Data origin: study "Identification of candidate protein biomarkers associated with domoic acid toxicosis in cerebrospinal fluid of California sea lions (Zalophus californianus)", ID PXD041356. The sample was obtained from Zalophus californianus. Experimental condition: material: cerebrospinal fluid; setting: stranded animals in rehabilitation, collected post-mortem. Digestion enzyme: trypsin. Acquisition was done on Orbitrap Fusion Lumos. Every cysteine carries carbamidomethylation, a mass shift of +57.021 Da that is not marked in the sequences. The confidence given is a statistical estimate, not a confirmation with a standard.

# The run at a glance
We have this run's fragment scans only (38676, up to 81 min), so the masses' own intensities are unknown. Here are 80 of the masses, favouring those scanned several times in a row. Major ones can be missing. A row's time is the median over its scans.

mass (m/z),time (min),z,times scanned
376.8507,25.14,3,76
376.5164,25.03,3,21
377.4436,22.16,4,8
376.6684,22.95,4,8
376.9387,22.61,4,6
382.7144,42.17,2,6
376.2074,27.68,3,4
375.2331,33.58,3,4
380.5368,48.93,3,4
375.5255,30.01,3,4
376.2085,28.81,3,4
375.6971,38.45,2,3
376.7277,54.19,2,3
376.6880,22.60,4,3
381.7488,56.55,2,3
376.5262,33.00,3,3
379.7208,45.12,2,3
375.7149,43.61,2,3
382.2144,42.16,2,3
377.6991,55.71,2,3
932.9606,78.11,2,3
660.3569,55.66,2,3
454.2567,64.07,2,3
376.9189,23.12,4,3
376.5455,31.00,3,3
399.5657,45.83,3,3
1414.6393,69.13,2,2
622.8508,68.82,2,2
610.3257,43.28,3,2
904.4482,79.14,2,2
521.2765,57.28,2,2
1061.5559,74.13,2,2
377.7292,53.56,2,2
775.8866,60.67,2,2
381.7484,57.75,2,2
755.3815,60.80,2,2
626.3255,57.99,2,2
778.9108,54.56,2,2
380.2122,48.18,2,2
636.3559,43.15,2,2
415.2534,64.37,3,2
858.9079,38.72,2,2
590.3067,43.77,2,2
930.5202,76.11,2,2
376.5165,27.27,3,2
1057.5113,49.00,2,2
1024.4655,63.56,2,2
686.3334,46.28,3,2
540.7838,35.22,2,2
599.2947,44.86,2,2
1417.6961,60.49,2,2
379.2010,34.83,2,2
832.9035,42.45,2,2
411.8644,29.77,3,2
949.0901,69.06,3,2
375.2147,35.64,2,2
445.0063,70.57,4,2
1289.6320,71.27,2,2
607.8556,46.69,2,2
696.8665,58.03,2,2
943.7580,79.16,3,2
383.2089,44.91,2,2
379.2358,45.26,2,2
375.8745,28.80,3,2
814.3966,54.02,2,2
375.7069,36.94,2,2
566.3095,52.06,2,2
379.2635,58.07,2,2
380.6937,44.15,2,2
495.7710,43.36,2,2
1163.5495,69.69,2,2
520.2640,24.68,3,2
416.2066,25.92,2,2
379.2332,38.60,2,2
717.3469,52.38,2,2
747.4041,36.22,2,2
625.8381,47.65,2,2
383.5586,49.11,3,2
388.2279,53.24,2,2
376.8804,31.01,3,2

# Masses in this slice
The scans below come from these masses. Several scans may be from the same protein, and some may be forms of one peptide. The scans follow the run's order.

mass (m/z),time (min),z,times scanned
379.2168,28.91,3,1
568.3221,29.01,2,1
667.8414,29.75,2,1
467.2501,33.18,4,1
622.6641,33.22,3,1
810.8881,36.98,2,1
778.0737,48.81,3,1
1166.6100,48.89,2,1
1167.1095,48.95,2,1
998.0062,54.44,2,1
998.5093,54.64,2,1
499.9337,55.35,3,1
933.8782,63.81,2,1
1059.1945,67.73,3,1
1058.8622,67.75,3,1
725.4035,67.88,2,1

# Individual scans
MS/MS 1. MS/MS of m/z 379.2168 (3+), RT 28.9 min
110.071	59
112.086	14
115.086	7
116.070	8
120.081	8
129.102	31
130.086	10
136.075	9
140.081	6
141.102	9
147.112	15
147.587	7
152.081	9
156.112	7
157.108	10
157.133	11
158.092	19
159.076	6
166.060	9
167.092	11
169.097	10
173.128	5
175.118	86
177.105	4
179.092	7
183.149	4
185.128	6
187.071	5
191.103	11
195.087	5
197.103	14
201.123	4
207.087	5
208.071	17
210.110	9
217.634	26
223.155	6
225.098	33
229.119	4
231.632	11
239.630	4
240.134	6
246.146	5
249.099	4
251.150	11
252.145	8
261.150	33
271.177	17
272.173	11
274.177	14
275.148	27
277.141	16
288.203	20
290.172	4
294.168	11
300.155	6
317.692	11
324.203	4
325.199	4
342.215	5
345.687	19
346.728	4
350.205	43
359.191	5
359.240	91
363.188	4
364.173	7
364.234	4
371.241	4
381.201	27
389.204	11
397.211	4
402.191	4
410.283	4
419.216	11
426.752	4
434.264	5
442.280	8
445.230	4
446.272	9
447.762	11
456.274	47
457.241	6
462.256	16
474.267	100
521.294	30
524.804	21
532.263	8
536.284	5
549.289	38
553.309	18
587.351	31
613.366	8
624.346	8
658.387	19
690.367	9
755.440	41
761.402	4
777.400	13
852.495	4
Sequences that fit: {"SHRPALDALR": "very strong, 99%"}
From: Spectrin beta chain (SPTBN2, A0A6P9EVW2)
What each peak is: y1 175.118 | y2 288.203 | y3 359.240 | y4 474.267 | y5 587.351 | y6 658.387 | y7 755.440 | y8^2 456.274 | y9^2 524.804 | y9^3 350.205 | b2 225.098 | b3 381.201 | b3^2 191.103 | b4^2 239.630 | b5 549.289 | b5^2 275.148 | b7 777.400 | b7^2 389.204 | y1-H2O 157.108 | y1-NH3 158.092 | y2-NH3 271.177 | y3-NH3 342.215 | y4-NH3 457.241 | y8-NH3^2 447.762 | b2-H2O 207.087 | b3-H2O 363.188 | b3-NH3 364.173 | b5-NH3 532.263 | a2 197.103 | a5 521.294 | internal-PA-CO 141.102 | internal-AL-CO 157.133 | internal-DA-CO 159.076 | internal-PA 169.097 | internal-AL 185.128 | internal-DA 187.071 | internal-LD-CO 201.123 | internal-LD 229.119 | internal-HR 294.168 | internal-ALD 300.155 | internal-RPA 325.199 | internal-PALD 397.211 | internal-HRPA 462.256 | imm(H) 110.071 | imm(R-NH3) 112.086

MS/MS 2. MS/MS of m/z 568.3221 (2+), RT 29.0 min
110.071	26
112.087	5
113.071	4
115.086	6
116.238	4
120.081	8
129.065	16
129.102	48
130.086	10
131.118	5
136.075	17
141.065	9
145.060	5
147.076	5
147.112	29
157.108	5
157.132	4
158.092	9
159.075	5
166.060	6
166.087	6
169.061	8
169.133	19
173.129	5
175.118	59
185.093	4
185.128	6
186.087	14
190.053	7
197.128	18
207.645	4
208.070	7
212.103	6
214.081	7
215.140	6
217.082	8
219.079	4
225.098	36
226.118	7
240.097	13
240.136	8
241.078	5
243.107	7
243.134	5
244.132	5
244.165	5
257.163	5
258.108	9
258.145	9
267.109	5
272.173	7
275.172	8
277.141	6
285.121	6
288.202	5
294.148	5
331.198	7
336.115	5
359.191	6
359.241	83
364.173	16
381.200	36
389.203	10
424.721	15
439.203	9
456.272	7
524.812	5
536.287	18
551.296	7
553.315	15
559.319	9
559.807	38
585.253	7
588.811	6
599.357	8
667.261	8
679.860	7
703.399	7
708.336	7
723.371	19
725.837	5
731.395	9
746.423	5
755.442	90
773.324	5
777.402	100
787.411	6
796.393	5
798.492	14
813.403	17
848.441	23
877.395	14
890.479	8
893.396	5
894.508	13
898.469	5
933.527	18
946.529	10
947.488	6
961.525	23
The same neutral mass as scan 1, in a different charge state and at about the same time. Shared peaks include that scan's b7, b7^2, y1, y2, y3, y7, y8^2 and y9^2.
Sequences that fit: {"SHRPALDALR": "very strong, 99%"}
From: Spectrin beta chain (SPTBN2, A0A6P9EVW2)
What each peak is: y1 175.118 | y2 288.202 | y3 359.241 | y7 755.442 | y8^2 456.272 | y9^2 524.812 | b2 225.098 | b3 381.200 | b7 777.402 | b7^2 389.203 | b8 848.441 | b8^2 424.721 | b9 961.525 | y1-H2O 157.108 | y1-NH3 158.092 | y8-NH3 894.508 | b3-NH3 364.173 | a9 933.527 | parent-H2O^2 559.319 | parent-NH3^2 559.807 | internal-AL 185.128 | imm(H) 110.071 | imm(R-NH3) 112.087

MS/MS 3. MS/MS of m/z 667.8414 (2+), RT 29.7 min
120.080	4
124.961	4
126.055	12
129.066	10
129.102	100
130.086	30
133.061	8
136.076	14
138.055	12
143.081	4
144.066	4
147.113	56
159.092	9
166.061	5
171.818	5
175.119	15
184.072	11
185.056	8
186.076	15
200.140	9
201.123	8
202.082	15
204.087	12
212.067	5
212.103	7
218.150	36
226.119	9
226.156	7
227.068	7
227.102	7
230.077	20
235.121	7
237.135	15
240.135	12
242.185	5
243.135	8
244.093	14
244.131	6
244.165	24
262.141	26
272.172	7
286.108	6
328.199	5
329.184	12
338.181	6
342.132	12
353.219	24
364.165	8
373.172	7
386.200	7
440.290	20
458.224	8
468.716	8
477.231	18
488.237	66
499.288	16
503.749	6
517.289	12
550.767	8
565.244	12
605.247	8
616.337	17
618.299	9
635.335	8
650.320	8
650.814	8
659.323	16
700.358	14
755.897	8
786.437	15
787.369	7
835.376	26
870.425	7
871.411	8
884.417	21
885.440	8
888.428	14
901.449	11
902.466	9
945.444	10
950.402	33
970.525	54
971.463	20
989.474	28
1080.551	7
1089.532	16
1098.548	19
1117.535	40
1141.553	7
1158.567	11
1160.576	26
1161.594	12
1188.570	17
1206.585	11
Sequences that fit: {"WDRLESTTQAK": "very strong, 99%"}
From: Spectrin beta chain (SPTBN2, A0A6P9EVW2)
What each peak is: y1 147.113 | y2 218.150 | y6 635.335 | y9^2 517.289 | b3 458.224 | b6 787.369 | b7 888.428 | b8 989.474 | b9 1117.535 | b10 1188.570 | y1-H2O 129.102 | y1-NH3 130.086 | y2-H2O 200.140 | y2-NH3 201.123 | y3-H2O 328.199 | y3-NH3 329.184 | y6-NH3 618.299 | b7-H2O 870.425 | b7-NH3 871.411 | b8-H2O 971.463 | a9 1089.532 | a10 1160.576 | parent-NH3^2 659.323 | imm(W) 159.092

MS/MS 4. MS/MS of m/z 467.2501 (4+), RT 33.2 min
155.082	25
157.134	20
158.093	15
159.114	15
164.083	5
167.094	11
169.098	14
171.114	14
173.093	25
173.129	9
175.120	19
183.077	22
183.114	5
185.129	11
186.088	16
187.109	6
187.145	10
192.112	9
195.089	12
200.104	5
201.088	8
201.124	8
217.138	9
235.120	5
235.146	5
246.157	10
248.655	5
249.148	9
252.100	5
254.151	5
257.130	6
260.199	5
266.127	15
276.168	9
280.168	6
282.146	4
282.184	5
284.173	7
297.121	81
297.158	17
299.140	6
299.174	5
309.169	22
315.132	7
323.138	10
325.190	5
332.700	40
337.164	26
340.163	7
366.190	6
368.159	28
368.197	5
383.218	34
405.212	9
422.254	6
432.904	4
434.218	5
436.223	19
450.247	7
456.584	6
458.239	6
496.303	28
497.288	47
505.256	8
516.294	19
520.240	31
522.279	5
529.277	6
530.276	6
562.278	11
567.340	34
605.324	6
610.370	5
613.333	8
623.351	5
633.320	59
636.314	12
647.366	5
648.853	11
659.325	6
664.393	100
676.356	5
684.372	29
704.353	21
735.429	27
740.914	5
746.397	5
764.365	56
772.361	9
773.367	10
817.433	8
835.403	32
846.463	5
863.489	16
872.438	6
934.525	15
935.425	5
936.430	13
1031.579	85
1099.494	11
Sequences that fit: {"EANALAAGHPAQAPAIHAR": "very strong, 99%"}
From: Spectrin beta chain (SPTBN2, A0A6P9EVW2)
What each peak is: y1 175.120 | y2 246.157 | y3 383.218 | y3^2 192.112 | y4 496.303 | y4^2 248.655 | y5 567.340 | y5^2 284.173 | y6 664.393 | y6^2 332.700 | y7 735.429 | y8 863.489 | y9 934.525 | y10 1031.579 | y10^2 516.294 | y12^2 613.333 | y13^2 648.853 | y13^3 432.904 | y14^2 684.372 | y14^3 456.584 | y15^2 740.914 | b2 201.088 | b3 315.132 | b9 835.403 | y1-NH3 158.093 | y3-NH3 366.190 | y6-NH3 647.366 | y8-NH3 846.463 | b2-H2O 183.077 | b3-H2O 297.121 | b4-H2O 368.159 | a2 173.093 | internal-AL-CO 157.134 | internal-GH-CO 167.094 | internal-PA 169.098 | internal-AL 185.129 | internal-AN 186.088 | internal-GH 195.089 | internal-AQ 200.104 | internal-HP 235.120 | internal-AGH 266.127 | internal-PAI 282.184 | internal-PAQ 297.158 | internal-NAL 299.174 | internal-AAGH 337.164 | internal-PAQA 368.197 | internal-HPAQ 434.218

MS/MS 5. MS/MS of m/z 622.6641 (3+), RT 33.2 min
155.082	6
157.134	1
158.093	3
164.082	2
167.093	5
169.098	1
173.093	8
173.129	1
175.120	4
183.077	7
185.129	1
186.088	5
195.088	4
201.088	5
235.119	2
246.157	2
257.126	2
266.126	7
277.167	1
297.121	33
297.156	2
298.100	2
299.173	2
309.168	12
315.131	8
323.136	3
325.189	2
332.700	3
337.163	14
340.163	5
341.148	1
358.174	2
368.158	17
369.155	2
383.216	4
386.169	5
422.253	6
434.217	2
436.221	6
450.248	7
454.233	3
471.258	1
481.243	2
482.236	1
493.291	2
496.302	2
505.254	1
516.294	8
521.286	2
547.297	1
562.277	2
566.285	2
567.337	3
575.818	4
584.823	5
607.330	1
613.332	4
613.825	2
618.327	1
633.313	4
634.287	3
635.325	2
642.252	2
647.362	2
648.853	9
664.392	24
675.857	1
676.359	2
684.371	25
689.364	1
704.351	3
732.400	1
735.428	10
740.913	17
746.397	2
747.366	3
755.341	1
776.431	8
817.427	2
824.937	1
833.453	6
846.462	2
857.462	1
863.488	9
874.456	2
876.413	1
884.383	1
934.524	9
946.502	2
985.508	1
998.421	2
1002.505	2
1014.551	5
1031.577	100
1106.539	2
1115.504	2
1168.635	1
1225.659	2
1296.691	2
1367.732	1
Same neutral mass as scan 4, at another charge and at about the same time. The peaks in common include scan 4's y8, y9, y10, y10^2, y12^2, y13^2, y14^2 and y15^2.
Sequences that fit: {"EANALAAGHPAQAPAIHAR": "very strong, 99%"}
From: Spectrin beta chain (SPTBN2, A0A6P9EVW2)
What each peak is: y1 175.120 | y2 246.157 | y3 383.216 | y4 496.302 | y5 567.337 | y6 664.392 | y6^2 332.700 | y7 735.428 | y8 863.488 | y9 934.524 | y10 1031.577 | y10^2 516.294 | y11 1168.635 | y11^2 584.823 | y12 1225.659 | y12^2 613.332 | y13 1296.691 | y13^2 648.853 | y14 1367.732 | y14^2 684.371 | y15^2 740.913 | y16^2 776.431 | y17^2 833.453 | b2 201.088 | b3 315.131 | b4 386.169 | b12^2 566.285 | y1-NH3 158.093 | y6-NH3 647.362 | y8-NH3 846.462 | y10-NH3 1014.551 | y14-NH3^2 675.857 | y15-NH3^2 732.400 | y17-NH3^2 824.937 | b2-H2O 183.077 | b3-H2O 297.121 | b4-H2O 368.158 | b5-H2O 481.243 | a2 173.093 | a4 358.174 | internal-AL-CO 157.134 | internal-GH-CO 167.093 | internal-PA 169.098 | internal-AL 185.129 | internal-AN 186.088 | internal-GH 195.088 | internal-HP 235.119 | internal-ANA 257.126 | internal-AGH 266.126 | internal-PAQ 297.156 | internal-NAL 299.173 | internal-AAGH 337.163 | internal-HPAQ 434.217 | y14-NH3^2 isotope 676.359
Probably mixed in: HCNMVLENVK, 2+, precursor 622.30. Ions: b2 298.100 | b5 642.252 | b7 884.383 | y8 946.502 | b8 998.421 | y9 1106.539

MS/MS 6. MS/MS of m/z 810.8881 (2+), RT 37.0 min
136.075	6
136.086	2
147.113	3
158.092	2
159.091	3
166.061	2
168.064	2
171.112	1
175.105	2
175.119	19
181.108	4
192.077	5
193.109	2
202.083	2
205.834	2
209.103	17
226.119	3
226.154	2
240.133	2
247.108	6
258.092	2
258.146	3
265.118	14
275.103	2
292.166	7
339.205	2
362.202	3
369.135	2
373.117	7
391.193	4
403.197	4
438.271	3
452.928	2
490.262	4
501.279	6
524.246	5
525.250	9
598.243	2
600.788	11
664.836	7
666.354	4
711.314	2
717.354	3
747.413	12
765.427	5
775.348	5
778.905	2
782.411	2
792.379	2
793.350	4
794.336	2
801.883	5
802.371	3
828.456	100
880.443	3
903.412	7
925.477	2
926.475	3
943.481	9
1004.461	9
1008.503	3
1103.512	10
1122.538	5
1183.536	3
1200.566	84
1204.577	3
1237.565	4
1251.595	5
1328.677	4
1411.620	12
Sequences that fit: {"EYKPCDPQLVSER": "very strong, 99%"}
From: Spectrin beta chain (SPTBN2, A0A6P9EVW2)
What each peak is: y1 175.119 | y3 391.193 | y4 490.262 | y7 828.456 | y8 943.481 | y9 1103.512 | y10 1200.566 | y10^2 600.788 | y11^2 664.836 | y1-NH3 158.092 | y8-H2O 925.477 | y10-NH3 1183.536 | b2-H2O 275.103 | b3-H2O 403.197 | a2 265.118 | parent-H2O^2 801.883 | parent-NH3^2 802.371 | internal-PQ 226.119 | internal-KP 226.154 | internal-PC 258.092 | internal-YK 292.166 | internal-PCD 373.117 | internal-PQLV 438.271 | internal-PCDPQL 711.314 | imm(Y) 136.075 | y8-H2O isotope 926.475

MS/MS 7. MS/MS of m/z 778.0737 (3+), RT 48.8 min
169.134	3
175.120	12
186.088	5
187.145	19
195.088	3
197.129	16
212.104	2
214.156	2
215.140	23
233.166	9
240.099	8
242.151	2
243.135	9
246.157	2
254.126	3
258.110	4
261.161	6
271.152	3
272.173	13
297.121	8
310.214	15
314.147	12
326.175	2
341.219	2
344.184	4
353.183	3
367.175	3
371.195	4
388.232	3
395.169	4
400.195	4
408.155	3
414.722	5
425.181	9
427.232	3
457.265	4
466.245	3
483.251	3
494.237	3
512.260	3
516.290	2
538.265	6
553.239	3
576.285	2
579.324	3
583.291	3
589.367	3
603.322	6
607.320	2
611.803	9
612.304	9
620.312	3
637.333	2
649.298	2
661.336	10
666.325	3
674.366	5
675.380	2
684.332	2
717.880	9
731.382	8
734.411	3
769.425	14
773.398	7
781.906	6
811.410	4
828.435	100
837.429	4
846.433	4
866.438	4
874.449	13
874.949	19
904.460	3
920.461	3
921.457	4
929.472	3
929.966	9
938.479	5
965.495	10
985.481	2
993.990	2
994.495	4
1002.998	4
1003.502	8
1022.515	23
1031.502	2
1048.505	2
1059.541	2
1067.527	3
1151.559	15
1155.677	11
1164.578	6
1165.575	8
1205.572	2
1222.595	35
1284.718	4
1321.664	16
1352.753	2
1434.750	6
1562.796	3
Sequences that fit: {"LTLEQGQQLVAEGHPGASQAAAR": "very strong, 99%"}
From: Spectrin beta chain (SPTBN2, A0A6P9EVW2)
What each peak is: y1 175.120 | y2 246.157 | y4 388.232 | y5 516.290 | y6 603.322 | y7 674.366 | y8 731.382 | y9 828.435 | y9^2 414.722 | y10 965.495 | y10^2 483.251 | y11 1022.515 | y12 1151.559 | y12^2 576.285 | y13 1222.595 | y13^2 611.803 | y14 1321.664 | y14^2 661.336 | y15 1434.750 | y15^2 717.880 | y16 1562.796 | y16^2 781.906 | y18^2 874.449 | y19^2 938.479 | y20^2 1002.998 | y21^2 1059.541 | b2 215.140 | b4 457.265 | y9-NH3 811.410 | y13-NH3 1205.572 | y16-NH3^2 773.398 | y17-NH3^2 837.429 | y19-H2O^2 929.472 | y19-NH3^2 929.966 | y20-H2O^2 993.990 | y20-NH3^2 994.495 | b2-H2O 197.129 | b3-H2O 310.214 | a2 187.145 | internal-QG 186.088 | internal-GH 195.088 | internal-QL-CO 214.156 | internal-EQ-H2O 240.099 | internal-QL 242.151 | internal-LE 243.135 | internal-EQ 258.110 | internal-QGQ 314.147 | internal-TLE-H2O 326.175 | internal-QLV 341.219 | internal-TLE 344.184 | internal-LEQ-H2O 353.183 | internal-LEQ 371.195 | internal-AEGH 395.169 | internal-GQQL 427.232 | y13^2 isotope 612.304 | y18^2 isotope 874.949 | y20^2 isotope 1003.502

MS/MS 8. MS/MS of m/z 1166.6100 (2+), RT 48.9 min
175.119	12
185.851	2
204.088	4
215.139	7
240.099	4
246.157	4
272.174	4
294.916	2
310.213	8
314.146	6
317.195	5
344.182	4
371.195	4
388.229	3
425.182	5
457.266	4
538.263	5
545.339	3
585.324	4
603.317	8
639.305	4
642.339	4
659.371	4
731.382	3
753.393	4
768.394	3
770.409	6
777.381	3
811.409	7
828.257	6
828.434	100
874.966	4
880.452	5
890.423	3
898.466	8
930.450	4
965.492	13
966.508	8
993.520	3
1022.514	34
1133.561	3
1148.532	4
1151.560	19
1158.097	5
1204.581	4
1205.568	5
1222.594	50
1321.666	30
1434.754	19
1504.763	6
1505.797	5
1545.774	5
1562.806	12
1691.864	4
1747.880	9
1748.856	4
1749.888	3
The same neutral mass as scan 7, in a different charge state and at about the same time. The peaks in common include that scan's y9, y10, y11, y12, y13, y14, y15 and y16.
Sequences that fit: {"LTLEQGQQLVAEGHPGASQAAAR": "very strong, 99%"}
From: Spectrin beta chain (SPTBN2, A0A6P9EVW2)
What each peak is: y1 175.119 | y2 246.157 | y3 317.195 | y4 388.229 | y6 603.317 | y8 731.382 | y9 828.434 | y10 965.492 | y11 1022.514 | y12 1151.560 | y13 1222.594 | y14 1321.666 | y15 1434.754 | y16 1562.806 | y18 1747.880 | b2 215.139 | b4 457.266 | b5 585.324 | b6 642.339 | b7 770.409 | b8 898.466 | b14 1504.763 | y9-NH3 811.409 | y12-H2O 1133.561 | y13-H2O 1204.581 | y13-NH3 1205.568 | y16-NH3 1545.774 | b3-H2O 310.213 | b8-H2O 880.452 | parent-NH3^2 1158.097 | internal-QGQ 314.146 | internal-TLE 344.182 | internal-LEQ 371.195

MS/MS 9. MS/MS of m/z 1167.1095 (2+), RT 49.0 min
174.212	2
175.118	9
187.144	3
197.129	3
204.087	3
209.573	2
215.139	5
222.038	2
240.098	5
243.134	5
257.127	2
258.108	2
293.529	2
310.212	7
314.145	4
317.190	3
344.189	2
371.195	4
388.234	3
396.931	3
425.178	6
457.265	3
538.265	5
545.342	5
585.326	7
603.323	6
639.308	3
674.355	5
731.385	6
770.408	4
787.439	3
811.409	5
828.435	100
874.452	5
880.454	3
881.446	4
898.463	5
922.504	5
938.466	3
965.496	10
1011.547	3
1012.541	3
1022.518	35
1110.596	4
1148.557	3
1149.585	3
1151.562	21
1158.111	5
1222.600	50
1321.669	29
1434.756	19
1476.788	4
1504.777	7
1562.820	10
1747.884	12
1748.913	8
Sequences that fit: {"LTLEQGQQLVAEGHPGASQAAAR isolated at M+1": "very strong, 99%"}
From: Spectrin beta chain (SPTBN2, A0A6P9EVW2)
What each peak is: y1 175.118 | y3 317.190 | y4 388.234 | y6 603.323 | y7 674.355 | y8 731.385 | y9 828.435 | y10 965.496 | y11 1022.518 | y12 1151.562 | y13 1222.600 | y14 1321.669 | y15 1434.756 | y16 1562.820 | y18 1747.884 | y18^2 874.452 | y19^2 938.466 | b2 215.139 | b4 457.265 | b5 585.326 | b7 770.408 | b8 898.463 | b9 1011.547 | b10 1110.596 | b14 1504.777 | y9-NH3 811.409 | b2-H2O 197.129 | b3-H2O 310.212 | b8-H2O 880.454 | b8-NH3 881.446 | a2 187.144 | a14 1476.788 | parent-NH3^2 1158.111 | internal-EQ-H2O 240.098 | internal-LE 243.134 | internal-QQ 257.127 | internal-EQ 258.108 | internal-QGQ 314.145 | internal-LEQ 371.195 | b9 isotope 1012.541

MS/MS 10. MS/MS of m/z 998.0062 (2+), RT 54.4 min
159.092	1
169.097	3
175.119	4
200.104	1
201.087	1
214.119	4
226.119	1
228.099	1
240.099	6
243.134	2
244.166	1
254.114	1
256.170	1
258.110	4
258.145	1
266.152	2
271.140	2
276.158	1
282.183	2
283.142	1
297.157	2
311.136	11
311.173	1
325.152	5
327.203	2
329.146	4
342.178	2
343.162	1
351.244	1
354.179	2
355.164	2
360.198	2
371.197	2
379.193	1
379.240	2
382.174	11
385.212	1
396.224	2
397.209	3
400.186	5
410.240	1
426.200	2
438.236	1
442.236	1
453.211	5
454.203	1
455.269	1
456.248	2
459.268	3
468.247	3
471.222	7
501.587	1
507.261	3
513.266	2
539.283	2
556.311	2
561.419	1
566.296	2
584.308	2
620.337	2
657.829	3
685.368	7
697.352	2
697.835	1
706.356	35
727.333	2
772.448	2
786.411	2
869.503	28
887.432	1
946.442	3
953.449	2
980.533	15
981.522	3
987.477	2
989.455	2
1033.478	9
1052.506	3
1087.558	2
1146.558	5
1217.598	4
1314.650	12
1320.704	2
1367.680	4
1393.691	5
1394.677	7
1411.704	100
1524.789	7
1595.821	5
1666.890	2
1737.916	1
Sequences that fit: {"EQAAALPPALSCTPEVQGR": "very strong, 99%"}
From: Spectrin beta chain (SPTBN2, A0A6P9EVW2)
What each peak is: y1 175.119 | y3 360.198 | y4 459.268 | y6 685.368 | y7 786.411 | y8 946.442 | y9 1033.478 | y10 1146.558 | y11 1217.598 | y12 1314.650 | y12^2 657.829 | y13 1411.704 | y13^2 706.356 | y14 1524.789 | y15 1595.821 | y17 1737.916 | b2 258.110 | b3 329.146 | b4 400.186 | b5 471.222 | b6 584.308 | y4-NH3 442.236 | y13-H2O 1393.691 | y13-NH3 1394.677 | y13-H2O^2 697.352 | y13-NH3^2 697.835 | b2-H2O 240.099 | b3-H2O 311.136 | b4-H2O 382.174 | b5-H2O 453.211 | b6-H2O 566.296 | a6 556.311 | internal-PA 169.097 | internal-QA 200.104 | internal-AAA 214.119 | internal-PPA 266.152 | internal-QAA 271.140 | internal-ALP 282.183 | internal-AAAL 327.203 | internal-QAAA 342.178

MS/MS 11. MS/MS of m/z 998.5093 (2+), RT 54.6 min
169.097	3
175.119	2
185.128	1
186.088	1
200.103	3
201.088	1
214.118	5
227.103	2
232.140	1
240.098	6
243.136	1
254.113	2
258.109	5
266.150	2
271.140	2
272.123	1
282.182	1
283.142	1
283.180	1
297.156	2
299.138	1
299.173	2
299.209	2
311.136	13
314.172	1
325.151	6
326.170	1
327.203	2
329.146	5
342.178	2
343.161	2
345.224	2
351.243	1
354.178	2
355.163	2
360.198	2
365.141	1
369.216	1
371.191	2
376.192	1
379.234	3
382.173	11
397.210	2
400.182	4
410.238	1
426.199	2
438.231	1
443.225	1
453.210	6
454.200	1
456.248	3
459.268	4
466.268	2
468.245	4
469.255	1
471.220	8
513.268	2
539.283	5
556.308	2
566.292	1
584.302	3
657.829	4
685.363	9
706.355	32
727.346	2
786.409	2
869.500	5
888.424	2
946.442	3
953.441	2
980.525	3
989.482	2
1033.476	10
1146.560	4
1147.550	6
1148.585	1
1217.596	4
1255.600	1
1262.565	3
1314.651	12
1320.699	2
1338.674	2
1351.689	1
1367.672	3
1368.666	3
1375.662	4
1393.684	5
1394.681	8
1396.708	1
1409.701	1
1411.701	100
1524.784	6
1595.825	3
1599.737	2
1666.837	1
Sequences that fit: {"EQAAALPPALSCTPEVQGR isolated at M+1": "very strong, 99%"}
From: Spectrin beta chain (SPTBN2, A0A6P9EVW2)
What each peak is: y1 175.119 | y2 232.140 | y3 360.198 | y4 459.268 | y6 685.363 | y7 786.409 | y8 946.442 | y9 1033.476 | y10 1146.560 | y11 1217.596 | y12 1314.651 | y12^2 657.829 | y13 1411.701 | y13^2 706.355 | y14 1524.784 | y15 1595.825 | b2 258.109 | b3 329.146 | b4 400.182 | b5 471.220 | b6 584.302 | y13-H2O 1393.684 | y13-NH3 1394.681 | b2-H2O 240.098 | b3-H2O 311.136 | b4-H2O 382.173 | b5-H2O 453.210 | b6-H2O 566.292 | a5 443.225 | a6 556.308 | parent-NH3^2 989.482 | internal-PA 169.097 | internal-AL 185.128 | internal-QG 186.088 | internal-QA 200.103 | internal-AAA 214.118 | internal-PE 227.103 | internal-PPA 266.150 | internal-QAA 271.140 | internal-ALP 282.182 | internal-PEV 326.170 | internal-AAAL 327.203 | internal-QAAA 342.178 | internal-PALS 369.216 | internal-ALPP 379.234 | internal-PPALS 466.268

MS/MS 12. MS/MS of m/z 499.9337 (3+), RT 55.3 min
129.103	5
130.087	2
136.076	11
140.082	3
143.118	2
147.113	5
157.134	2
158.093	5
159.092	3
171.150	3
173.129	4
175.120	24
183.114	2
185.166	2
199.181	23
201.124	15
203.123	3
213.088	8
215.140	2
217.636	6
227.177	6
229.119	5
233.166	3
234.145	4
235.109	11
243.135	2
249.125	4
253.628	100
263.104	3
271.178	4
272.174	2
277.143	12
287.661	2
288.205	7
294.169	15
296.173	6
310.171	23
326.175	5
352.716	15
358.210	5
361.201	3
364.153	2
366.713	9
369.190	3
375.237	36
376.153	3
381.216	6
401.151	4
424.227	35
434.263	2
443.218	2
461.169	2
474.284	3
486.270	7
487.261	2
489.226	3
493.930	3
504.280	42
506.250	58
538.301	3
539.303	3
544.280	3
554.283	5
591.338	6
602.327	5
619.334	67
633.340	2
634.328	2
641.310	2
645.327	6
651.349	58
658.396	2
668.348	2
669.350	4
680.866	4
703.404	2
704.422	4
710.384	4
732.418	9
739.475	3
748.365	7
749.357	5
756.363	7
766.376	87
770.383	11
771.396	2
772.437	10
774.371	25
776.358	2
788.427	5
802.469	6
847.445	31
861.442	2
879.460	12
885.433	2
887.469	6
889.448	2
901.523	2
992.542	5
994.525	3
Sequences that fit: {"HRPDLLDFESLR": "very strong, 99%"}
From: Spectrin beta chain (SPTBN2, A0A6P9EVW2)
What each peak is: y1 175.120 | y2 288.205 | y3 375.237 | y4 504.280 | y5 651.349 | y5^2 326.175 | y6 766.376 | y7 879.460 | y8 992.542 | y11^2 680.866 | b2 294.169 | b4 506.250 | b4^2 253.628 | b5 619.334 | b5^2 310.171 | b6 732.418 | b6^2 366.713 | b7 847.445 | b7^2 424.227 | y1-NH3 158.093 | y2-NH3 271.178 | y3-NH3 358.210 | y4-H2O 486.270 | y5-H2O 633.340 | y5-NH3 634.328 | y6-H2O 748.365 | y6-NH3 749.357 | b2-NH3 277.143 | b4-NH3 489.226 | a5 591.338 | a6 704.422 | parent-H2O^3 493.930 | internal-SL-CO 173.129 | internal-SL-H2O 183.114 | internal-LL-CO 199.181 | internal-SL 201.124 | internal-PD 213.088 | internal-LL 227.177 | internal-DL 229.119 | internal-DF-CO 235.109 | internal-DF 263.104 | internal-FES 364.153 | internal-RPD 369.190 | internal-PDLLD 554.283

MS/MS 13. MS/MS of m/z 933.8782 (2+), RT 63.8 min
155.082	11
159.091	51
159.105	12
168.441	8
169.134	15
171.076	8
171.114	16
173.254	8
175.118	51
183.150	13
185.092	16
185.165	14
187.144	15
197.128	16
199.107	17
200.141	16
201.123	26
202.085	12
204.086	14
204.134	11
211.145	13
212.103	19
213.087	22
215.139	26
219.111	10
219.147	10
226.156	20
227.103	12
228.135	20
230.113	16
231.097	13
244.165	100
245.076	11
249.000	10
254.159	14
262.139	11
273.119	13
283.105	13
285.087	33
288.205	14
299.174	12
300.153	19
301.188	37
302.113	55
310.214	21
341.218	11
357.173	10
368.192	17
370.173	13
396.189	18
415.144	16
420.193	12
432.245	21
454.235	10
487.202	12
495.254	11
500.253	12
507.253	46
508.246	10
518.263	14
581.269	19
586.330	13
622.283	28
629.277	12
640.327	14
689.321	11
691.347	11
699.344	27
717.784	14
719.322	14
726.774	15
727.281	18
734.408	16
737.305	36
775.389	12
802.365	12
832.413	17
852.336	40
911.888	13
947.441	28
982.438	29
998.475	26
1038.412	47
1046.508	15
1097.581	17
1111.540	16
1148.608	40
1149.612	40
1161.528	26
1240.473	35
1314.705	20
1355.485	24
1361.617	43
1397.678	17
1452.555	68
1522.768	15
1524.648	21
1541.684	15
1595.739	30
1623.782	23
Sequences that fit: {"WDLPDSDWDN(deam)DSSSAR": "very strong, 99%"}
From: Spectrin beta chain (SPTBN2, A0A6P9EVW2)
What each peak is: y1 175.118 | y5 507.253 | y6 622.283 | y7 737.305 | y8 852.336 | y9 1038.412 | y11 1240.473 | y12 1355.485 | y13 1452.555 | y13^2 726.774 | b2 302.113 | y13-H2O^2 717.784 | internal-PDSD 415.144 | imm(W) 159.091 | y13^2 isotope 727.281

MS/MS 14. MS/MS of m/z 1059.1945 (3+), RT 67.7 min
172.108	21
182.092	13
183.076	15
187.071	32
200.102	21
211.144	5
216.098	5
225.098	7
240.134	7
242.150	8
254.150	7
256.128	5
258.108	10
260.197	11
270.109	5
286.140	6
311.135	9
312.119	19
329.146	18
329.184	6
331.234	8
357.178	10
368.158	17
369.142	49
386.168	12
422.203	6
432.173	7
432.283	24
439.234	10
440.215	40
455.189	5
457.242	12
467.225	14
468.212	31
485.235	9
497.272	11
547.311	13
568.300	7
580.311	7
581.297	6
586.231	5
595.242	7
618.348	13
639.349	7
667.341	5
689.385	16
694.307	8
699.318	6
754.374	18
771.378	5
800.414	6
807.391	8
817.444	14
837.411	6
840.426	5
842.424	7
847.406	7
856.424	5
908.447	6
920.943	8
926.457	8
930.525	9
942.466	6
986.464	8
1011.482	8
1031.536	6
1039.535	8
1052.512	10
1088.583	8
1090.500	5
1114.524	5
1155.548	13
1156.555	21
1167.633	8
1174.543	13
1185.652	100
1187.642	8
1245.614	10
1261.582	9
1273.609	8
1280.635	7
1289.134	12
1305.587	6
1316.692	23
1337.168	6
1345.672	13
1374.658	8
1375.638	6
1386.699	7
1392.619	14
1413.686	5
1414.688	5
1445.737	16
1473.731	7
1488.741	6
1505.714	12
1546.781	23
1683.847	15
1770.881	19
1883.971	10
Sequences that fit: {"QAEGVLSSQEYVLSHTEMPGTLQAADTAIK isolated at M+1": "very strong, 99%"}
From: Spectrin beta chain (SPTBN2, A0A6P9EVW2)
What each peak is: y2 260.197 | y3 331.234 | y4 432.283 | y5 547.311 | y6 618.348 | y7 689.385 | y8 817.444 | y9 930.525 | y12 1185.652 | y13 1316.692 | y14 1445.737 | y15 1546.781 | y16 1683.847 | y16^2 842.424 | y17 1770.881 | y18 1883.971 | y23^2 1245.614 | y24^2 1289.134 | y25^2 1345.672 | b2 200.102 | b3 329.146 | b4 386.168 | b5 485.235 | y8-NH3 800.414 | y12-H2O 1167.633 | y25-NH3^2 1337.168 | b2-H2O 182.092 | b2-NH3 183.076 | b3-H2O 311.135 | b3-NH3 312.119 | b4-H2O 368.158 | b4-NH3 369.142 | b5-H2O 467.225 | b5-NH3 468.212 | b6-H2O 580.311 | b6-NH3 581.297 | b7-H2O 667.341 | b8-H2O 754.374 | b10-H2O 1011.482 | b11-H2O 1174.543 | b12-H2O 1273.609 | b13-H2O 1386.699 | b14-H2O 1473.731 | b16-H2O^2 856.424 | b17-H2O^2 920.943 | b18-H2O^2 986.464 | b21-NH3^2 1114.524 | b27-H2O^2 1413.686 | b29-H2O^2 1505.714 | a2 172.108 | a5 457.242 | internal-EG 187.071 | internal-SQ 216.098 | internal-SH 225.098 | internal-LQ 242.150 | internal-PGT 256.128 | internal-QE 258.108 | internal-EGV 286.140 | internal-AEGV 357.178 | internal-SSQE 432.173 | internal-LSHT 439.234 | internal-SHTE 455.189 | internal-PGTLQ 497.272

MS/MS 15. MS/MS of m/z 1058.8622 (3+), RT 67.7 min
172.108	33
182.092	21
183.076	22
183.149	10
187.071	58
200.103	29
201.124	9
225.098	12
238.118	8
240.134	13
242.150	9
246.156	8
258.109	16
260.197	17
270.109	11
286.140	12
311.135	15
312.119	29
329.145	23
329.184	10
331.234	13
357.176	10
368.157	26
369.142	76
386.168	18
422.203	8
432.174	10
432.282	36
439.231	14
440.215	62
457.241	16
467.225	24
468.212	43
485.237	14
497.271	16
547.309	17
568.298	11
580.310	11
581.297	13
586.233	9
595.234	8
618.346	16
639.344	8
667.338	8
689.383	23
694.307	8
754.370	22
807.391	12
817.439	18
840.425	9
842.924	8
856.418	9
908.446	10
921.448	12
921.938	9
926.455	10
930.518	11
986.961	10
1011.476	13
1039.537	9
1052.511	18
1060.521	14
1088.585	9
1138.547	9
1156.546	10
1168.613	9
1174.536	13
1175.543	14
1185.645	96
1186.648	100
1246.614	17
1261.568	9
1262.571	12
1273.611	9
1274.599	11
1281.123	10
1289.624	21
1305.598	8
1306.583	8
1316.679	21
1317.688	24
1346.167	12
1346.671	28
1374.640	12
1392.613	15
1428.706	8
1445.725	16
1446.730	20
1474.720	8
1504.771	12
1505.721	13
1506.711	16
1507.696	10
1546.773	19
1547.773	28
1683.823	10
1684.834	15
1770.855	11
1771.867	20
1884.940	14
Sequences that fit: {"QAEGVLSSQEYVLSHTEMPGTLQAADTAIK": "very strong, 99%"}
From: Spectrin beta chain (SPTBN2, A0A6P9EVW2)
What each peak is: y2 260.197 | y3 331.234 | y4 432.282 | y5 547.309 | y6 618.346 | y7 689.383 | y8 817.439 | y9 930.518 | y11 1088.585 | y12 1185.645 | y13 1316.679 | y14 1445.725 | y15 1546.773 | y16 1683.823 | y17 1770.855 | b2 200.103 | b3 329.145 | b4 386.168 | b5 485.237 | y12-NH3 1168.613 | y14-NH3 1428.706 | b2-H2O 182.092 | b2-NH3 183.076 | b3-H2O 311.135 | b3-NH3 312.119 | b4-H2O 368.157 | b4-NH3 369.142 | b5-H2O 467.225 | b5-NH3 468.212 | b6-H2O 580.310 | b6-NH3 581.297 | b7-H2O 667.338 | b8-H2O 754.370 | b10-H2O 1011.476 | b11-H2O 1174.536 | b12-H2O 1273.611 | b12-NH3 1274.599 | b14-NH3 1474.720 | b16-H2O^2 856.418 | b18-NH3^2 986.961 | b29-H2O^2 1505.721 | a2 172.108 | a5 457.241 | internal-EG 187.071 | internal-LS 201.124 | internal-SH 225.098 | internal-LQ 242.150 | internal-QE 258.109 | internal-EGV 286.140 | internal-AEGV 357.176 | internal-SSQE 432.174 | internal-LSHT 439.231 | internal-PGTLQ 497.271 | b11-H2O isotope 1175.543 | y12 isotope 1186.648 | y13 isotope 1317.688 | y14 isotope 1446.730 | y15 isotope 1547.773 | y16 isotope 1684.834 | y17 isotope 1771.867

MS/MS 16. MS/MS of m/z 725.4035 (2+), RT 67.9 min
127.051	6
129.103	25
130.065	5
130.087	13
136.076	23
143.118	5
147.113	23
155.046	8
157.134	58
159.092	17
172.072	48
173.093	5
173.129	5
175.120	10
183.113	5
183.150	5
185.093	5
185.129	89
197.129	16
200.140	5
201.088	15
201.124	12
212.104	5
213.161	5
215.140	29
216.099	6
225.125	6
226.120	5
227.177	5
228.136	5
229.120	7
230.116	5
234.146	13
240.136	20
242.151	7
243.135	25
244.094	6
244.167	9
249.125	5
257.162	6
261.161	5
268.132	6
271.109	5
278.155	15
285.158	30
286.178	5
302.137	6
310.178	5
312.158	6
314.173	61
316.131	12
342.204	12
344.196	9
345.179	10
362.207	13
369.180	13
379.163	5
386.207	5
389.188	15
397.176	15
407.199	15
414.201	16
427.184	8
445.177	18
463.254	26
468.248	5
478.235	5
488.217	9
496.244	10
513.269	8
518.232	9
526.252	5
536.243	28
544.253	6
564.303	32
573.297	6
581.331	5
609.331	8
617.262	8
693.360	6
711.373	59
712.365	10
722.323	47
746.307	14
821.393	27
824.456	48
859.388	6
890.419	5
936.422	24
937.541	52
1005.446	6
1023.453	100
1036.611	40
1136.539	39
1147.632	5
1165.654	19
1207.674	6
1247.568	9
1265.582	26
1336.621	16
Sequences that fit: {"GNLEVLLFTTQSK": "very strong, 99%"}
From: Spectrin beta chain (SPTBN2, A0A6P9EVW2)
What each peak is: y1 147.113 | y2 234.146 | y3 362.207 | y4 463.254 | y5 564.303 | y6 711.373 | y7 824.456 | y8 937.541 | y9 1036.611 | y10 1165.654 | b2 172.072 | b3 285.158 | b4 414.201 | b5 513.269 | y1-H2O 129.103 | y1-NH3 130.087 | y3-H2O 344.196 | y3-NH3 345.179 | y6-H2O 693.360 | b2-NH3 155.046 | b3-NH3 268.132 | b4-NH3 397.176 | b5-NH3 496.244 | b6-NH3 609.331 | a3 257.162 | a4 386.207 | internal-LEV 342.204 | internal-FTTQ 478.235
Probably mixed in: LAEISDVWEEMK, 2+, precursor 725.35. Ions: b2 185.129 | y2 278.155 | b3 314.173 | y3 407.199 | y4 536.243 | y5 722.323 | y6 821.393 | y7 936.422 | y8 1023.453 | y9 1136.539 | y10 1265.582 | y11 1336.621

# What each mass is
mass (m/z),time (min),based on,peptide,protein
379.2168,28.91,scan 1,SHRPALDALR,SPTBN2
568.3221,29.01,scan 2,SHRPALDALR,SPTBN2
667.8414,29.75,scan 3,WDRLESTTQAK,SPTBN2
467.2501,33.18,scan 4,EANALAAGHPAQAPAIHAR,SPTBN2
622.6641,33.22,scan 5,EANALAAGHPAQAPAIHAR,SPTBN2
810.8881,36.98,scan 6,EYKPCDPQLVSER,SPTBN2
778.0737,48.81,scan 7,LTLEQGQQLVAEGHPGASQAAAR,SPTBN2
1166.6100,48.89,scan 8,LTLEQGQQLVAEGHPGASQAAAR,SPTBN2
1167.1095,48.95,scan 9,LTLEQGQQLVAEGHPGASQAAAR isolated at M+1,SPTBN2
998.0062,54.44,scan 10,EQAAALPPALSCTPEVQGR,SPTBN2
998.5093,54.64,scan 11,EQAAALPPALSCTPEVQGR isolated at M+1,SPTBN2
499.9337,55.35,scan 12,HRPDLLDFESLR,SPTBN2
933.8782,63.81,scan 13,WDLPDSDWDN(deam)DSSSAR,SPTBN2
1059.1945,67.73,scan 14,QAEGVLSSQEYVLSHTEMPGTLQAADTAIK isolated at M+1,SPTBN2
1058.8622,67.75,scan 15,QAEGVLSSQEYVLSHTEMPGTLQAADTAIK,SPTBN2
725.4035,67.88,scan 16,GNLEVLLFTTQSK,SPTBN2

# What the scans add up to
- Scans 1, 2, 3, 4, 5, 6, 7, 8, 9, 10, 11, 12, 13, 14, 15 and 16: 10 peptides of Spectrin beta chain (SPTBN2, A0A6P9EVW2). These scans cover residues 26-41, 218-229, 363-375, 603-615, 699-721, 798-826, 1021-1039, 1183-1212 and 1365-1375 of its 2390 residues.